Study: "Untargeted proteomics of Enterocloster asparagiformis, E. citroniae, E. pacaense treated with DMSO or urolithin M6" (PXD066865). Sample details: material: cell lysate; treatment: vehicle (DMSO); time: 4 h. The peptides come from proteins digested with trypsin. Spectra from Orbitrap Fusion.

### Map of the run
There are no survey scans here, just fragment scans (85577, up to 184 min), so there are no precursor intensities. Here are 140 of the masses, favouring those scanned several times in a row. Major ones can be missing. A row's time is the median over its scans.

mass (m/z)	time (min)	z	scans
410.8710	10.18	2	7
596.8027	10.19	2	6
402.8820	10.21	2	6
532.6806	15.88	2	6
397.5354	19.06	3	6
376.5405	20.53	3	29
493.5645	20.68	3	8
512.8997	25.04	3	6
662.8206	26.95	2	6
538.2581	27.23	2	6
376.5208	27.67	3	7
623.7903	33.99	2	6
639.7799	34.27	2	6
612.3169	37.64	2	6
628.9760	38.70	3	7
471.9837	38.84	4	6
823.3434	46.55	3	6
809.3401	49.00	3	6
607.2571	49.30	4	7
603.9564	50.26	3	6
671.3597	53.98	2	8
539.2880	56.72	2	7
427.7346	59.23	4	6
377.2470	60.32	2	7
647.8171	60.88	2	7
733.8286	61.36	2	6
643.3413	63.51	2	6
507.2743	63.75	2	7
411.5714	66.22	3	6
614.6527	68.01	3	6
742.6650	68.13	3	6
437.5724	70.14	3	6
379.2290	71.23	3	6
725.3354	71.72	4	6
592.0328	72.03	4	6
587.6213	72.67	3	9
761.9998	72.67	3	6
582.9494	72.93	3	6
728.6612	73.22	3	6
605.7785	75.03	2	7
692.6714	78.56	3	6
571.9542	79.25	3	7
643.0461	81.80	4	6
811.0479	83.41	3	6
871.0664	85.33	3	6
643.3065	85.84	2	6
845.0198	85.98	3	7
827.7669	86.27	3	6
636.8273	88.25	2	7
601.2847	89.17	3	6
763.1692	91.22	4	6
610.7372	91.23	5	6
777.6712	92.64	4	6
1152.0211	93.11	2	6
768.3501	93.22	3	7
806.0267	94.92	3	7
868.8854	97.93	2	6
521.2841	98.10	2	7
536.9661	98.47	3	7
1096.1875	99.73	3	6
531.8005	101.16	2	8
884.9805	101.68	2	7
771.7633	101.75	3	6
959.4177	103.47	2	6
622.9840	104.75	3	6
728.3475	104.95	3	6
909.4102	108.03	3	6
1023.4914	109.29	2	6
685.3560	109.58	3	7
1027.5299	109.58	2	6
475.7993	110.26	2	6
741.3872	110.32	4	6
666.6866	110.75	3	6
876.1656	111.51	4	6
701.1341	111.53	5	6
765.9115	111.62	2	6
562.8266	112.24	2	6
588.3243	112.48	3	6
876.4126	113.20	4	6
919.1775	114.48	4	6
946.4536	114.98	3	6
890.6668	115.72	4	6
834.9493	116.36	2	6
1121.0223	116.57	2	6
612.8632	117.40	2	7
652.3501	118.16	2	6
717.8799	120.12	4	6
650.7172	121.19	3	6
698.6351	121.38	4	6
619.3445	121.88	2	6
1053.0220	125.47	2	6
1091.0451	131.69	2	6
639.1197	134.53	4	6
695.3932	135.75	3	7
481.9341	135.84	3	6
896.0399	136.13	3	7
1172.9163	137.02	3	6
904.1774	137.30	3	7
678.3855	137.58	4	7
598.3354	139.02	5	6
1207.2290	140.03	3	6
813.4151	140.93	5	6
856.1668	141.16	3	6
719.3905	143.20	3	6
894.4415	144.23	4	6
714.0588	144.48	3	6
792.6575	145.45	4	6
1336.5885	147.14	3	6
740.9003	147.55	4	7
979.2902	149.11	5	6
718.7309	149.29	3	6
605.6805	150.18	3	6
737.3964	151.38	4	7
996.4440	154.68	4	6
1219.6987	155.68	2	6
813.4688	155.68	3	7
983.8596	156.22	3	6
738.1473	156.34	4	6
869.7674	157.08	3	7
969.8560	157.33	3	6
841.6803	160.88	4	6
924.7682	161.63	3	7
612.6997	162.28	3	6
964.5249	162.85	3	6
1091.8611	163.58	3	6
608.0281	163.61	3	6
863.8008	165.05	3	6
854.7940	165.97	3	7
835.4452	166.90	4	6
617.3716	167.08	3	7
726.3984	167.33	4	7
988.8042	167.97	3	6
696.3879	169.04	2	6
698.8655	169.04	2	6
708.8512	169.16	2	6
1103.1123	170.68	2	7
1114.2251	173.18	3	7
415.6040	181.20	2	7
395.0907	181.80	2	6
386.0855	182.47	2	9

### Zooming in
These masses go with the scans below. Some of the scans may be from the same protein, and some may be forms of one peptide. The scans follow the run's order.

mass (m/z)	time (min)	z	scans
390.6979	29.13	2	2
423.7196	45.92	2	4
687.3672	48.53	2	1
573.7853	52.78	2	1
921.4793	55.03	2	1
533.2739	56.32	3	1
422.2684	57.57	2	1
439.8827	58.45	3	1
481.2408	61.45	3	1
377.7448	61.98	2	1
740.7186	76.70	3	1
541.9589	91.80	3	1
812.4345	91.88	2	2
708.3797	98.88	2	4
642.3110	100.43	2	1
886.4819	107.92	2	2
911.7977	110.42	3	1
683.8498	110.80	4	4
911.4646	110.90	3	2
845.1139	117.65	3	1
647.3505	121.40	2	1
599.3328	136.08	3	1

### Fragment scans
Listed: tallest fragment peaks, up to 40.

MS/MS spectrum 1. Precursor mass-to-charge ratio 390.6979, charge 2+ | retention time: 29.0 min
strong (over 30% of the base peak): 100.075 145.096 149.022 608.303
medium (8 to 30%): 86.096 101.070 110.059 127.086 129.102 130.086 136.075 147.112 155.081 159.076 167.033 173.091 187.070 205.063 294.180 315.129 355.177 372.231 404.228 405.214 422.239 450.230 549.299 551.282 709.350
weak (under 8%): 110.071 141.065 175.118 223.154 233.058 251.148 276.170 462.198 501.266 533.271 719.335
Hits:
* ATGEQFK, 0.99
Identified fragments: immonium Q at 101.07 | y1-H2O at 129.10 | y1-NH3 at 130.09 | TG-H2O internal at 141.07 | a2 at 145.10 | y1 at 147.11 | b2-H2O at 155.08 | TG internal at 159.08 | b2 at 173.09 | GE internal at 187.07 | y2-H2O at 276.17 | y2 at 294.18 | GEQ internal at 315.13 | y6++ at 355.18 | y3-H2O at 404.23 | y3-NH3 at 405.21 | y3 at 422.24 | GEQF internal at 462.20 | y4-H2O at 533.27 | y4 at 551.28 | y5 at 608.30 | y6 at 709.35

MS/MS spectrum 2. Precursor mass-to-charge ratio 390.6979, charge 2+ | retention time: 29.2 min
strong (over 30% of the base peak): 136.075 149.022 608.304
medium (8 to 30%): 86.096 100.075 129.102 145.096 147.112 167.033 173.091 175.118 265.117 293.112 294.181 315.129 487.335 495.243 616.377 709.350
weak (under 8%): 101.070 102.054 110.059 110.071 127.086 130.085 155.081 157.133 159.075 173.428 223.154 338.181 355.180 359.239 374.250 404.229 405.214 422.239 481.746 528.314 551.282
The same precursor as scan 1 and at about the same time. Recurring here: that scan's b2, y1, y2, y3, y4, y5, y6 and y6++.
Hits:
* ATGEQFK, 0.99
Identified fragments: immonium Q at 101.07 | immonium E at 102.05 | y1-H2O at 129.10 | y1-NH3 at 130.09 | a2 at 145.10 | y1 at 147.11 | b2-H2O at 155.08 | b2 at 173.09 | y2 at 294.18 | GEQ internal at 315.13 | y6++ at 355.18 | y3-H2O at 404.23 | y3-NH3 at 405.21 | y3 at 422.24 | y4 at 551.28 | y5 at 608.30 | y6 at 709.35

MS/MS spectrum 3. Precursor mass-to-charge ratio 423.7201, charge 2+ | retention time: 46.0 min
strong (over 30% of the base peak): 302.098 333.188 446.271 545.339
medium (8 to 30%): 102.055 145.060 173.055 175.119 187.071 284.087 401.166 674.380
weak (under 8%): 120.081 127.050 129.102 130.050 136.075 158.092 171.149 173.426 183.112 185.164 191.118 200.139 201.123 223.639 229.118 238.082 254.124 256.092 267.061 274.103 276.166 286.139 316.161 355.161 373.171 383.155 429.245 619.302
Hits:
* DGEVLGTR, 0.99
Identified fragments: immonium E at 102.06 | a2 at 145.06 | y1-NH3 at 158.09 | b2 at 173.06 | y1 at 175.12 | GE internal at 187.07 | EV-CO internal at 201.12 | y4++ at 223.64 | EV internal at 229.12 | a3 at 274.10 | y2 at 276.17 | b3-H2O at 284.09 | GEV internal at 286.14 | b3 at 302.10 | y3-NH3 at 316.16 | y3 at 333.19 | a4 at 373.17 | b4-H2O at 383.16 | b4 at 401.17 | y4-NH3 at 429.25 | y4 at 446.27 | y5 at 545.34 | y6 at 674.38

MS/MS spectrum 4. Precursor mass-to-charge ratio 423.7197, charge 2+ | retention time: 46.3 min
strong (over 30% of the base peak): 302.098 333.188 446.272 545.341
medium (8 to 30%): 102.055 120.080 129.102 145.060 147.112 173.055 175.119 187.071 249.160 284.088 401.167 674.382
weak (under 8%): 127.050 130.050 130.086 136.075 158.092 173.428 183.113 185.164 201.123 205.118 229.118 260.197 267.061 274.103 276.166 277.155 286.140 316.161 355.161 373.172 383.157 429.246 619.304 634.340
The same precursor as scan 3 and at about the same time. The peaks in common include that scan's b3, b4, y1, y2, y3, y4, y5 and y6.
Hits:
* DGEVLGTR, 0.99
Identified fragments: immonium E at 102.06 | a2 at 145.06 | y1-NH3 at 158.09 | b2 at 173.06 | y1 at 175.12 | GE internal at 187.07 | EV-CO internal at 201.12 | EV internal at 229.12 | a3 at 274.10 | y2 at 276.17 | b3-H2O at 284.09 | GEV internal at 286.14 | b3 at 302.10 | y3-NH3 at 316.16 | y3 at 333.19 | a4 at 373.17 | b4-H2O at 383.16 | b4 at 401.17 | y4-NH3 at 429.25 | y4 at 446.27 | y5 at 545.34 | y6 at 674.38

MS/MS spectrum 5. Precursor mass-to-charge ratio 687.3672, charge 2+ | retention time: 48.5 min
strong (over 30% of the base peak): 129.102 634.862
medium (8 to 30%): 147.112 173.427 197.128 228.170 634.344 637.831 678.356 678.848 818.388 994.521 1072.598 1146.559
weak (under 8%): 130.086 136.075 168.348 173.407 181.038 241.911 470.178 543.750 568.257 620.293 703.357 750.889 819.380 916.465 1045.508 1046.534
Hits:
* VKTGAVDIEDAQK, 0.98
Identified fragments: y1-H2O at 129.10 | y1-NH3 at 130.09 | y1 at 147.11 | b2 at 228.17 | y12++ at 637.83 | parent-H2O++ at 678.36 | parent-NH3++ at 678.85 | y6 at 703.36 | y7 at 818.39 | y10 at 1045.51 | y11 at 1146.56

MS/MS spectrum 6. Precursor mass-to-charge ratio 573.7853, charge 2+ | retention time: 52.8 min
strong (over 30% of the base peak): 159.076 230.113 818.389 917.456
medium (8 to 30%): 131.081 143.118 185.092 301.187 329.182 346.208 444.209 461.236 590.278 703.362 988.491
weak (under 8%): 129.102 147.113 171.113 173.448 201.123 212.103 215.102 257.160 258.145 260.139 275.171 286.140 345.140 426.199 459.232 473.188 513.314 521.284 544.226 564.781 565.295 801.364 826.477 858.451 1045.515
Relative to scan 5, this peptide measures about 227.16 Da lighter. Recurring here: scan 5's y1, y6, y7 and y10.
Hits:
* TGAVDIEDAQK, 0.99
Identified fragments: y1-H2O at 129.10 | a2 at 131.08 | AV-CO internal at 143.12 | y1 at 147.11 | b2 at 159.08 | AV internal at 171.11 | b3-H2O at 212.10 | VD internal at 215.10 | b3 at 230.11 | y2-H2O at 257.16 | y2-NH3 at 258.15 | y2 at 275.17 | AVD internal at 286.14 | a4 at 301.19 | b4 at 329.18 | y3 at 346.21 | b5-H2O at 426.20 | b5 at 444.21 | y8++ at 459.23 | y4 at 461.24 | DIED internal at 473.19 | parent-H2O++ at 564.78 | y5 at 590.28 | y6 at 703.36 | b8 at 801.36 | y7 at 818.39 | y8 at 917.46 | y9 at 988.49 | y10 at 1045.52

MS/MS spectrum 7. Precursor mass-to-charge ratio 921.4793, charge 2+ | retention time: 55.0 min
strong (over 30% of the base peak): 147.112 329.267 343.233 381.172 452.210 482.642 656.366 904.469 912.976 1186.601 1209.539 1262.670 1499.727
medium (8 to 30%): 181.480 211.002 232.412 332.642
Hits:
* (pyro)-QTPAAQPARPGQPSEPVK, 0.90
Identified fragments: y1 at 147.11 | y3 at 343.23 | b4 at 381.17 | b5 at 452.21 | y6 at 656.37 | b9 at 904.47 | parent-NH3++ at 912.98 | b12 at 1186.60 | y12 at 1262.67 | b15 at 1499.73

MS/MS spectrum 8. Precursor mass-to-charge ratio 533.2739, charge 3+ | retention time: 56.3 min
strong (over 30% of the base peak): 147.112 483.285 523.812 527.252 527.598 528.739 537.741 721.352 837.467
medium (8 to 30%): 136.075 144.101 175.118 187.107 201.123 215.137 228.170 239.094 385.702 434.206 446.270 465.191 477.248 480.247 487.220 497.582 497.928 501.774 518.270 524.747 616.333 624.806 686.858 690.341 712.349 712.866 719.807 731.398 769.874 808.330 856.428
Hits:
* RFYERDGEVLGTR, 0.75
Identified fragments: immonium Y at 136.08 | y1 at 175.12 | b6++ at 434.21 | y4 at 446.27 | parent-NH3+++ at 527.60 | b10-NH3++ at 624.81 | b12++ at 712.35 | y12++ at 721.35 | y7 at 731.40

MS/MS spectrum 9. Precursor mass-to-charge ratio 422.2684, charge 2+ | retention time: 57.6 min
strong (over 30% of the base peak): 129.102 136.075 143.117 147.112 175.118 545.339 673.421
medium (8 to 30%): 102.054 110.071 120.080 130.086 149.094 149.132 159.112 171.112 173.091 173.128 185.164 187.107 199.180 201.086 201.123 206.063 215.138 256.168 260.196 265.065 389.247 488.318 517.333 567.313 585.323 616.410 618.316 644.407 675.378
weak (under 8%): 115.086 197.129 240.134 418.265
Hits:
* AVAAIIASK, 0.90
Identified fragments: y1-H2O at 129.10 | y1-NH3 at 130.09 | a2 at 143.12 | y1 at 147.11 | b2 at 171.11 | y4-NH3++ at 201.12 | AAI internal at 256.17 | y4 at 418.27 | y7 at 673.42

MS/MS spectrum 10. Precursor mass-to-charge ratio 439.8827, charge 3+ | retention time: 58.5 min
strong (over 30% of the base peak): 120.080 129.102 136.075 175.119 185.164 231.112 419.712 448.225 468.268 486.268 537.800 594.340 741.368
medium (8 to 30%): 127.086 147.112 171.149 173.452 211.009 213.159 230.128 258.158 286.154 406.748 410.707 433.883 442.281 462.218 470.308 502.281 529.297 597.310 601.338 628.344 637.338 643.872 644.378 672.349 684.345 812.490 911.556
Hits:
* QFFGPGSEGHVR, 0.99
Identified fragments: immonium F at 120.08 | y1 at 175.12 | y8-H2O++ at 410.71 | y8++ at 419.71 | parent-H2O+++ at 433.88 | y9++ at 448.23 | b4-H2O at 462.22 | y4 at 468.27 | y5 at 597.31 | y6 at 684.35 | y7 at 741.37

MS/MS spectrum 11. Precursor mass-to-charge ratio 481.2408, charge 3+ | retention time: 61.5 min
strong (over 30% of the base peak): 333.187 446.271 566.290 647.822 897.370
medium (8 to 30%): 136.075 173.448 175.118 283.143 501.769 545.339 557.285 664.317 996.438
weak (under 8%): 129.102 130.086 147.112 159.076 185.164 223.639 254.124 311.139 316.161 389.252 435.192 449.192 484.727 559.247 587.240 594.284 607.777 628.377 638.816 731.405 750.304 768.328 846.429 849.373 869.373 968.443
Relative to scan 3, the neutral mass is about 595.27 Da heavier. Recurring here: scan 3's y1, y3, y4, y4++ and y5. Moved by the same mass: that scan's b2 to 768.33 (b6 here), b3 to 897.37 (b7 here), b4 to 996.44 (b8 here).
Hits:
* FYERDGEVLGTR, 0.99
Identified fragments: immonium Y at 136.08 | GT internal at 159.08 | y1 at 175.12 | y4++ at 223.64 | a2 at 283.14 | b2 at 311.14 | y3-NH3 at 316.16 | y3 at 333.19 | y4 at 446.27 | b7++ at 449.19 | y9++ at 501.77 | y5 at 545.34 | y10-H2O++ at 557.29 | y10++ at 566.29 | y11-H2O++ at 638.82 | y11++ at 647.82 | y7 at 731.41 | b6 at 768.33 | y8 at 846.43 | a7 at 869.37 | b7 at 897.37 | a8 at 968.44 | b8 at 996.44

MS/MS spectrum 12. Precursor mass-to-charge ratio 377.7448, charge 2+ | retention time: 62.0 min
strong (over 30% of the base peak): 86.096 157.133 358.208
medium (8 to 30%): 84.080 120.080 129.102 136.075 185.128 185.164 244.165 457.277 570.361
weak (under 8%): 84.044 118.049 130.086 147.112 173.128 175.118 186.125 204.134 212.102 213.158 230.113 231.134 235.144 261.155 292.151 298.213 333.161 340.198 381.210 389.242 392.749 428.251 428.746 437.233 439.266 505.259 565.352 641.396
Hits:
* LAIVPGGK, 0.99
Identified fragments: immonium K-NH3 at 84.08 | immonium L/I at 86.10 | y1-H2O at 129.10 | y1-NH3 at 130.09 | y1 at 147.11 | a2 at 157.13 | b2 at 185.13 | IV-CO internal at 185.16 | y2-H2O at 186.13 | y2 at 204.13 | PGG internal at 212.10 | IV internal at 213.16 | y3 at 261.16 | b3 at 298.21 | y4-H2O at 340.20 | y4 at 358.21 | y5 at 457.28 | y6 at 570.36 | y7 at 641.40

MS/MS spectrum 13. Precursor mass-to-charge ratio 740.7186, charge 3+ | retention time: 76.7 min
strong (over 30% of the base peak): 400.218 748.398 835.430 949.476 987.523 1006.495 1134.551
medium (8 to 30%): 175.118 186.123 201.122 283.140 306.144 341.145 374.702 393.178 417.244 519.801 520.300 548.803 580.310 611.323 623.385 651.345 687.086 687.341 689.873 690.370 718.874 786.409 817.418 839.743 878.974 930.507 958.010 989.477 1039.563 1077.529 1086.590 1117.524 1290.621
Hits:
* AAYSAGKPAIGVGAGNSPAYIER, 0.99
Identified fragments: y1 at 175.12 | GK internal at 186.12 | b3 at 306.14 | y6++ at 374.70 | b4 at 393.18 | y3-NH3 at 400.22 | y3 at 417.24 | y4 at 580.31 | y5 at 651.35 | y6 at 748.40 | y16++ at 786.41 | b9 at 817.42 | y7 at 835.43 | y18++ at 878.97 | b10 at 930.51 | y8 at 949.48 | y20++ at 958.01 | b11 at 987.52 | y9-NH3 at 989.48 | y9 at 1006.50 | y10 at 1077.53 | b12 at 1086.59 | y11-NH3 at 1117.52 | y11 at 1134.55

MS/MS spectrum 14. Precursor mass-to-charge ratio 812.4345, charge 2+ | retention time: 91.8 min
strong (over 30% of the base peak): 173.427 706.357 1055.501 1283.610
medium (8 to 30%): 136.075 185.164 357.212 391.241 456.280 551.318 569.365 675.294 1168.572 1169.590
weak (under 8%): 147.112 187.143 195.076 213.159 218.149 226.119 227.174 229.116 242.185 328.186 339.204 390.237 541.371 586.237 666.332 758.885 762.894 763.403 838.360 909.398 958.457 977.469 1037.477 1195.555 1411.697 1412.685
Hits:
* VLKDLPYEDLGYAK, 0.99
Identified fragments: immonium Y at 136.08 | y1 at 147.11 | a2 at 185.16 | b2 at 213.16 | y2 at 218.15 | DL internal at 229.12 | LK internal at 242.19 | LKD internal at 357.21 | b4 at 456.28 | a5 at 541.37 | y5 at 551.32 | b5 at 569.37 | PYEDLG internal at 675.29 | y12++ at 706.36 | y13++ at 762.89 | y13++ isotope at 763.40 | y8 at 958.46 | y9 at 1055.50 | y10 at 1168.57 | y11 at 1283.61 | y12 at 1411.70

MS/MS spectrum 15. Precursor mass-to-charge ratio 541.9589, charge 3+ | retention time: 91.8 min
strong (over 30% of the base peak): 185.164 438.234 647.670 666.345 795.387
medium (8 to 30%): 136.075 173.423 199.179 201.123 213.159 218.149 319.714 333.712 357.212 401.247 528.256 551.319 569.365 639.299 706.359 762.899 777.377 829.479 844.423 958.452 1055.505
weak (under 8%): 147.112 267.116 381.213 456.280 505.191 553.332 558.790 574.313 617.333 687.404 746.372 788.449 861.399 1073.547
Same neutral mass as scan 14, at another charge and at about the same time. Recurring here: scan 14's b5, y1, y2, y5, y8, y9, y12++ and y13++.
Hits:
* VLKDLPYEDLGYAK, 0.99
Identified fragments: immonium Y at 136.08 | y1 at 147.11 | a2 at 185.16 | y2-NH3 at 201.12 | b2 at 213.16 | y2 at 218.15 | b6++ at 333.71 | LKD internal at 357.21 | y3 at 381.21 | y4 at 438.23 | b4 at 456.28 | PYED internal at 505.19 | y9++ at 528.26 | y5 at 551.32 | b5 at 569.37 | y6 at 666.35 | y12++ at 706.36 | y13++ at 762.90 | y7-H2O at 777.38 | y7 at 795.39 | b7 at 829.48 | y8 at 958.45 | y9 at 1055.51 | b9 at 1073.55

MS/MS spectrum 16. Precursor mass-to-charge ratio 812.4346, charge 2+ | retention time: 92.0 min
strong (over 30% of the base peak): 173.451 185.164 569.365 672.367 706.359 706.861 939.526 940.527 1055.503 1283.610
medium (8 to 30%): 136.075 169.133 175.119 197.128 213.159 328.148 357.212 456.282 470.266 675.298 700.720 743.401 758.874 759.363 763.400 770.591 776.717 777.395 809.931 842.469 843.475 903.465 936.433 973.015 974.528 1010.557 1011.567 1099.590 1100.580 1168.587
Same precursor as scan 14 and at about the same time. The peaks in common include that scan's b2, b4, b5, y9, y10, y11 and y12++.
Hits:
* VLKDLPYEDLGYAK, 0.90
Identified fragments: immonium Y at 136.08 | a2 at 185.16 | b2 at 213.16 | LKD internal at 357.21 | b4 at 456.28 | b5 at 569.37 | PYEDLG internal at 675.30 | y12++ at 706.36 | y12++ isotope at 706.86 | y9 at 1055.50 | y10 at 1168.59 | y11 at 1283.61

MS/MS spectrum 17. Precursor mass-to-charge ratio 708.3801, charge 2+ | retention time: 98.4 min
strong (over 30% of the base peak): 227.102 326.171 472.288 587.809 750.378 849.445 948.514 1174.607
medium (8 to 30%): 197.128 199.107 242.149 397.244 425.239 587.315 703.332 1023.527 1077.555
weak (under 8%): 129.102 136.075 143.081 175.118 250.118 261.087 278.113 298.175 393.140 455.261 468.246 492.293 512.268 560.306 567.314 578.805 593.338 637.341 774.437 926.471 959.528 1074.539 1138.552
Hits:
* AAVPEVVYDPISR, 0.99
Identified fragments: immonium Y at 136.08 | b2 at 143.08 | y1 at 175.12 | VP internal at 197.13 | PE-CO internal at 199.11 | PE internal at 227.10 | b3 at 242.15 | PIS internal at 298.18 | VPE internal at 326.17 | VPEV internal at 425.24 | y4-NH3 at 455.26 | b5 at 468.25 | y4 at 472.29 | b6 at 567.31 | y10-H2O++ at 578.81 | y5 at 587.32 | y10++ at 587.81 | y11++ at 637.34 | PEVVYD internal at 703.33 | y6 at 750.38 | y7 at 849.45 | y8 at 948.51 | y9 at 1077.56 | y10 at 1174.61
Likely also present: NYDPSM(ox)VTGFIR/2 at m/z 708.33, with b2 at 278.11 | b3 at 393.14 | y4 at 492.29 | y5 at 593.34 | y8 at 926.47 | y9 at 1023.53 | y10 at 1138.55

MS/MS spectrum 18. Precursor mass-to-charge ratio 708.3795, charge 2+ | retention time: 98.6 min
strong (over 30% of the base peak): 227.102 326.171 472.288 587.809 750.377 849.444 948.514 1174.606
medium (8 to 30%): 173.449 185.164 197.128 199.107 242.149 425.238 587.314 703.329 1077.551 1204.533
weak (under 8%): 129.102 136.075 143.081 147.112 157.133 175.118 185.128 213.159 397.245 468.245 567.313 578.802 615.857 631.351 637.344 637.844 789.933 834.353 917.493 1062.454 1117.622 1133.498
The same precursor as scan 17 and at about the same time. The peaks in common include that scan's y5, y6, y7, y8, y9, y10, y10++ and y11++.
Hits:
* AAVPEVVYDPISR, 0.99
Identified fragments: immonium Y at 136.08 | b2 at 143.08 | y1 at 175.12 | VP internal at 197.13 | PE-CO internal at 199.11 | PE internal at 227.10 | b3 at 242.15 | VPE internal at 326.17 | VPEV internal at 425.24 | b5 at 468.25 | y4 at 472.29 | b6 at 567.31 | y10-H2O++ at 578.80 | y5 at 587.31 | y10++ at 587.81 | y11++ at 637.34 | y11++ isotope at 637.84 | PEVVYD internal at 703.33 | y6 at 750.38 | y7 at 849.44 | y8 at 948.51 | y9 at 1077.55 | y10 at 1174.61

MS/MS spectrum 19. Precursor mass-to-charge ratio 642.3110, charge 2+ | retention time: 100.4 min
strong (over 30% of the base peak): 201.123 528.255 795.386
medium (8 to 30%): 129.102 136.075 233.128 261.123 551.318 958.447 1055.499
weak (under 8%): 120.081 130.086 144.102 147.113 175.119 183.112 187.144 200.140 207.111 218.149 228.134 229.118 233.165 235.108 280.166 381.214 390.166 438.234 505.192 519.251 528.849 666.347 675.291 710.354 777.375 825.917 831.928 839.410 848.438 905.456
Relative to scan 14, the neutral mass is about 340.25 Da lighter. Recurring here: scan 14's y1, y2, y5, y8 and y9. Moved by the same mass: that scan's b5 to 229.12 (b2 here).
Hits:
* DLPYEDLGYAK, 0.99
Identified fragments: y1-H2O at 129.10 | y1-NH3 at 130.09 | immonium Y at 136.08 | y1 at 147.11 | y2-H2O at 200.14 | a2 at 201.12 | YA-CO internal at 207.11 | y2 at 218.15 | b2 at 229.12 | PY-CO internal at 233.13 | YA internal at 235.11 | PY internal at 261.12 | y3 at 381.21 | PYE internal at 390.17 | y4 at 438.23 | PYED internal at 505.19 | y9-H2O++ at 519.25 | y9++ at 528.26 | y5 at 551.32 | y6 at 666.35 | y7-H2O at 777.38 | y7 at 795.39 | y8 at 958.45 | y9 at 1055.50

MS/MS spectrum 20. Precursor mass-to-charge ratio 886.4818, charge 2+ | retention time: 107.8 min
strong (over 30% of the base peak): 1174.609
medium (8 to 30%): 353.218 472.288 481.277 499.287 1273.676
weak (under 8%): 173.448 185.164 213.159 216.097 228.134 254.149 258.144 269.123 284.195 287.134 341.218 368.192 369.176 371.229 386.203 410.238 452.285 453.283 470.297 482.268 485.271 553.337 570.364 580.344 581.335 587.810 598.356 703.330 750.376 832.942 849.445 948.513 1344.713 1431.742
Hits:
* LVQSAVPEVVYDPISR, 0.99
Identified fragments: a2 at 185.16 | b2 at 213.16 | QS internal at 216.10 | VQ internal at 228.13 | SAV internal at 258.14 | QSA-H2O internal at 269.12 | QSA internal at 287.13 | b3 at 341.22 | VQSA internal at 386.20 | b4-H2O at 410.24 | y4 at 472.29 | b5-H2O at 481.28 | b5 at 499.29 | a6 at 570.36 | b6-H2O at 580.34 | y10++ at 587.81 | b6 at 598.36 | PEVVYD internal at 703.33 | y6 at 750.38 | y7 at 849.45 | y8 at 948.51 | y10 at 1174.61 | y11 at 1273.68 | y12 at 1344.71 | y13 at 1431.74

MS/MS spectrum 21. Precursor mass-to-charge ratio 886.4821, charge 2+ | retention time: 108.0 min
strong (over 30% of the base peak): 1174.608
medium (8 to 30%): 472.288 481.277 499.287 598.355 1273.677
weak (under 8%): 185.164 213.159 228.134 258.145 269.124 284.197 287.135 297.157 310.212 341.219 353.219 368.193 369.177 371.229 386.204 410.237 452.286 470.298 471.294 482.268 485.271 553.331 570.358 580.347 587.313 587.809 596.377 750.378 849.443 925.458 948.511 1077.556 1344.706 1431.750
The same precursor as scan 20 and at about the same time. The peaks in common include scan 20's y6, y7, y8, y10, y10++, y11, y12 and y13.
Hits:
* LVQSAVPEVVYDPISR, 0.99
Identified fragments: a2 at 185.16 | b2 at 213.16 | VQ internal at 228.13 | SAV internal at 258.15 | QSA-H2O internal at 269.12 | QSA internal at 287.14 | b3 at 341.22 | VQSA internal at 386.20 | b4-H2O at 410.24 | a5 at 471.29 | y4 at 472.29 | b5-H2O at 481.28 | b5 at 499.29 | a6 at 570.36 | b6-H2O at 580.35 | y5 at 587.31 | y10++ at 587.81 | b6 at 598.36 | y6 at 750.38 | y7 at 849.44 | y8 at 948.51 | y9 at 1077.56 | y10 at 1174.61 | y11 at 1273.68 | y12 at 1344.71 | y13 at 1431.75

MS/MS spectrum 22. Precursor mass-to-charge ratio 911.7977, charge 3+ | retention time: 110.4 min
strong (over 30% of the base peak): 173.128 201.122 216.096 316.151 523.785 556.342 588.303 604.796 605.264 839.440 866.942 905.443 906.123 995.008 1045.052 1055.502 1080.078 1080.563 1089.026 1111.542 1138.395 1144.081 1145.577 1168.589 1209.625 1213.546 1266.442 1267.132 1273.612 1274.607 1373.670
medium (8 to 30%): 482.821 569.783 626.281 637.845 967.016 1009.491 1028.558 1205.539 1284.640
Hits:
* SGAVKIEDAEHALKDLPYEDLGYAK via the M+1 peak, 0.90
Identified fragments: y2-NH3 at 201.12 | b3 at 216.10 | b6 at 556.34 | b12++ at 604.80 | b16++ at 839.44 | y15++ at 866.94 | parent-H2O+++ at 905.44 | y9 at 1055.50 | y19++ at 1089.03 | y20++ at 1145.58 | y10 at 1168.59 | y21++ at 1209.63 | b24-H2O++ at 1284.64

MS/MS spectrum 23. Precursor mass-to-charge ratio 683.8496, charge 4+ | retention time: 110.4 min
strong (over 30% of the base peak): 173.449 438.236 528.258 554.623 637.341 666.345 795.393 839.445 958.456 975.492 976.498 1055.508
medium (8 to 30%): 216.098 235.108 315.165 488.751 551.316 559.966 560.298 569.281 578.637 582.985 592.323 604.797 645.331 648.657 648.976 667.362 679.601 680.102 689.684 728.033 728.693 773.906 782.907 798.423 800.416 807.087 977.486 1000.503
Against scan 19, this peptide measures about 1448.76 Da heavier. Shared peaks include scan 19's y4, y5, y6, y7, y8, y9 and y9++.
Hits:
* SGAVKIEDAEHALKDLPYEDLGYAK, 0.99
Identified fragments: b3 at 216.10 | YA internal at 235.11 | b4 at 315.17 | y4 at 438.24 | y9++ at 528.26 | y5 at 551.32 | b16+++ at 559.97 | b16+++ isotope at 560.30 | b11++ at 569.28 | b17+++ at 592.32 | b12++ at 604.80 | y6 at 666.35 | parent-NH3++++ at 679.60 | b19+++ at 689.68 | b20+++ at 728.03 | b15-H2O++ at 773.91 | b15++ at 782.91 | y7 at 795.39 | y14++ at 798.42 | b8 at 800.42 | b16++ at 839.45 | y8 at 958.46 | b10 at 1000.50 | y9 at 1055.51

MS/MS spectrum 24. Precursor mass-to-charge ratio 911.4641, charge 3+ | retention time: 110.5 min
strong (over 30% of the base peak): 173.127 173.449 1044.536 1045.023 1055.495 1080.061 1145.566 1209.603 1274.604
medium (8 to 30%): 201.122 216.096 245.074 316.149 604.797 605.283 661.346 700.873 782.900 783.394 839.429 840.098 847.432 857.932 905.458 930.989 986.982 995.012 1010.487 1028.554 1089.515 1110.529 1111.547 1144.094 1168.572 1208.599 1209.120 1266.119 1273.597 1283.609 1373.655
The same neutral mass as scan 23, in a different charge state and at about the same time. Shared peaks include that scan's b3, b12++, b15++, b16++ and y9.
Hits:
* SGAVKIEDAEHALKDLPYEDLGYAK, 0.90
Identified fragments: y2-NH3 at 201.12 | b3 at 216.10 | b12++ at 604.80 | b13++ at 661.35 | b15++ at 782.90 | b8-NH3 at 783.39 | b16++ at 839.43 | y15-H2O++ at 857.93 | parent-H2O+++ at 905.46 | y9 at 1055.50 | y20++ at 1145.57 | y10 at 1168.57 | b12 at 1208.60 | y21++ at 1209.60 | y11 at 1283.61

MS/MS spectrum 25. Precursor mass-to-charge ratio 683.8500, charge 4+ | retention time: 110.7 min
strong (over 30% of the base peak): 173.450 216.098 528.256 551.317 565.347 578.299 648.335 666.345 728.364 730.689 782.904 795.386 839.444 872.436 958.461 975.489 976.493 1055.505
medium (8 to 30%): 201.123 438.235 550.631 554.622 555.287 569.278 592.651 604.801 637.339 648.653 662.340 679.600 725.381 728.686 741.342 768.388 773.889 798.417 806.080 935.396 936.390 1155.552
Same neutral mass as scan 24, at another charge and at about the same time. The peaks in common include that scan's b3, b12++, b15++, b16++ and y9.
Hits:
* SGAVKIEDAEHALKDLPYEDLGYAK, 0.99
Identified fragments: y2-NH3 at 201.12 | b3 at 216.10 | y4 at 438.24 | y9++ at 528.26 | y5 at 551.32 | b11++ at 569.28 | y15+++ at 578.30 | b12++ at 604.80 | y6-H2O at 648.34 | y6 at 666.35 | parent-NH3++++ at 679.60 | b14++ at 725.38 | b15-H2O++ at 773.89 | b15++ at 782.90 | y7 at 795.39 | y14++ at 798.42 | b16++ at 839.44 | y8 at 958.46 | y9 at 1055.51

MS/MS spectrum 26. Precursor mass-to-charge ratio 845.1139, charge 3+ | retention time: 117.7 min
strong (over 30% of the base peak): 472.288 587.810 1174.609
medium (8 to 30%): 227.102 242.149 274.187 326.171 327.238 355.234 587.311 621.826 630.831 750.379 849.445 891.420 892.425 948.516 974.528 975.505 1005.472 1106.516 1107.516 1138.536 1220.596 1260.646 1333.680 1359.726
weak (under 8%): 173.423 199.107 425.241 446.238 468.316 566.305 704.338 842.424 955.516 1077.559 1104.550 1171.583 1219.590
Relative to scan 21, the neutral mass is about 761.37 Da heavier. The peaks in common include that scan's y4, y5, y6, y7, y8, y9, y10 and y10++. Moved by the same mass: that scan's b2 to 974.53 (b9 here), b5 to 1260.65 (b12 here), b6 to 1359.73 (b13 here).
Hits:
* ATGEQFKLVQSAVPEVVYDPISR, 0.90
Identified fragments: PE-CO internal at 199.11 | PE internal at 227.10 | VPE internal at 326.17 | VPEV internal at 425.24 | y4 at 472.29 | y5 at 587.31 | y10++ at 587.81 | b12-H2O++ at 621.83 | b12++ at 630.83 | y6 at 750.38 | y7 at 849.45 | y8 at 948.52 | b9 at 974.53 | y9 at 1077.56 | y10 at 1174.61 | b12 at 1260.65 | b13 at 1359.73
Likely also present: AIGIIITNPEFEDVR/2 at m/z 843.96, with b3 at 242.15 | y2 at 274.19 | b4 at 355.23 | b5 at 468.32 | y7 at 891.42 | y9 at 1106.52 | y10 at 1219.59

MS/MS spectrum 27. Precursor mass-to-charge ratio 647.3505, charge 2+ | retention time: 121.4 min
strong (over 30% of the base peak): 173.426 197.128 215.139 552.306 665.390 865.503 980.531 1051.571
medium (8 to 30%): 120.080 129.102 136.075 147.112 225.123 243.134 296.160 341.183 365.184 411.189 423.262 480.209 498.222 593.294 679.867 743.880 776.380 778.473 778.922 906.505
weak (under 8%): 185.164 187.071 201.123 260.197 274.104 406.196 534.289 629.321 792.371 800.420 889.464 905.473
Hits:
* EIADSLIEYIK, 0.99
Identified fragments: y1-H2O at 129.10 | immonium Y at 136.08 | y1 at 147.11 | AD internal at 187.07 | SL internal at 201.12 | a2 at 215.14 | b2-H2O at 225.12 | b2 at 243.13 | y2 at 260.20 | ADS internal at 274.10 | b3-H2O at 296.16 | IEY internal at 406.20 | b4-H2O at 411.19 | y3 at 423.26 | b5-H2O at 498.22 | y4-H2O at 534.29 | y4 at 552.31 | b6 at 629.32 | y5 at 665.39 | y6 at 778.47 | y7 at 865.50 | y8 at 980.53 | y9 at 1051.57

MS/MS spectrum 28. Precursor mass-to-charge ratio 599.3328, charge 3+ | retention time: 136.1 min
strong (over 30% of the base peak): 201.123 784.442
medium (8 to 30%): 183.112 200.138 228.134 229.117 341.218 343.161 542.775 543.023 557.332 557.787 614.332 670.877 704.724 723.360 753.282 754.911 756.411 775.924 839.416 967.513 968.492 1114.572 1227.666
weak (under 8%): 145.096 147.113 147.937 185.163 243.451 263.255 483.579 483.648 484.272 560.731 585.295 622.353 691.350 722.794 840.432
Hits:
* DINLLIFKDEFSTIK, 0.99
Identified fragments: y1 at 147.11 | IN-CO internal at 200.14 | a2 at 201.12 | IN internal at 228.13 | b2 at 229.12 | INL internal at 341.22 | b3 at 343.16 | y9++ at 557.79 | y10++ at 614.33 | y11++ at 670.88 | y13-NH3++ at 775.92 | y13++ at 784.44 | y7 at 839.42 | y8 at 967.51 | y9 at 1114.57 | y10 at 1227.67

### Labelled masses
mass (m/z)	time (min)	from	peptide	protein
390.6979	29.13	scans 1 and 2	ATGEQFK	larB
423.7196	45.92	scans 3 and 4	DGEVLGTR	larB
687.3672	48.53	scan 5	VKTGAVDIEDAQK	larB
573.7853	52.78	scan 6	TGAVDIEDAQK	larB
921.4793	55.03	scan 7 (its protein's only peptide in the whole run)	(pyro)-QTPAAQPARPGQPSEPVK	Cadherin-like beta sandwich domain-containing protein (A0ABV1DC35) (rests on one peptide)
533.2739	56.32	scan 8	RFYERDGEVLGTR (uncertain)	larB, if the peptide is right
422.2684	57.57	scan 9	AVAAIIASK	Acetaldehyde dehydrogenase (Acetylating) (C0D5N0)
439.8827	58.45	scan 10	QFFGPGSEGHVR	Aminotransferase (A0A3E2VGC1)
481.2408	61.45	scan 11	FYERDGEVLGTR	larB
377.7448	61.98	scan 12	LAIVPGGK	Aminotransferase (A0A3E2VGC1)
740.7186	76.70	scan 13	AAYSAGKPAIGVGAGNSPAYIER	Acetaldehyde dehydrogenase (Acetylating) (C0D5N0)
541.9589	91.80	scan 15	VLKDLPYEDLGYAK	larB
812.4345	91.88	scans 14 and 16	VLKDLPYEDLGYAK	larB
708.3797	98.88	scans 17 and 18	AAVPEVVYDPISR	a variant or close relative of larB
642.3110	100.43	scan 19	DLPYEDLGYAK	larB
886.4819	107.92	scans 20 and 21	LVQSAVPEVVYDPISR	larB
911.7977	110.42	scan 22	SGAVKIEDAEHALKDLPYEDLGYAK via the M+1 peak	a variant or close relative of larB
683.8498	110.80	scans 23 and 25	SGAVKIEDAEHALKDLPYEDLGYAK	a variant or close relative of larB
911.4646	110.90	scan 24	SGAVKIEDAEHALKDLPYEDLGYAK	a variant or close relative of larB
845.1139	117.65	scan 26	ATGEQFKLVQSAVPEVVYDPISR	larB
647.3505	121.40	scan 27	EIADSLIEYIK	Aminotransferase (A0A3E2VGC1)
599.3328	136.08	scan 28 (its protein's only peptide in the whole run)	DINLLIFKDEFSTIK	holB (rests on one peptide)

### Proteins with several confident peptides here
- Scans 1, 2, 3, 4, 5, 6, 11, 14, 15, 16, 17, 18, 19, 20, 21, 22, 23, 24, 25 and 26: 11 peptides of NCAIR mutase (PurE)-related protein (larB, A0AA41FK51, Enterocloster citroniae) or of its close relatives. Scan 8 may belong here too.
- Scans 9 and 13: 2 peptides of Acetaldehyde dehydrogenase (Acetylating) (CLOSTASPAR_04576, C0D5N0, [Clostridium] asparagiforme). These scans cover residues 208-230 and 237-245 of its 537 residues.
- Scans 10, 12 and 27: 3 peptides of Aminotransferase (ABID13_005673, A0A3E2VGC1, Enterocloster citroniae). These scans cover residues 45-55 and 349-368 of its 396 residues.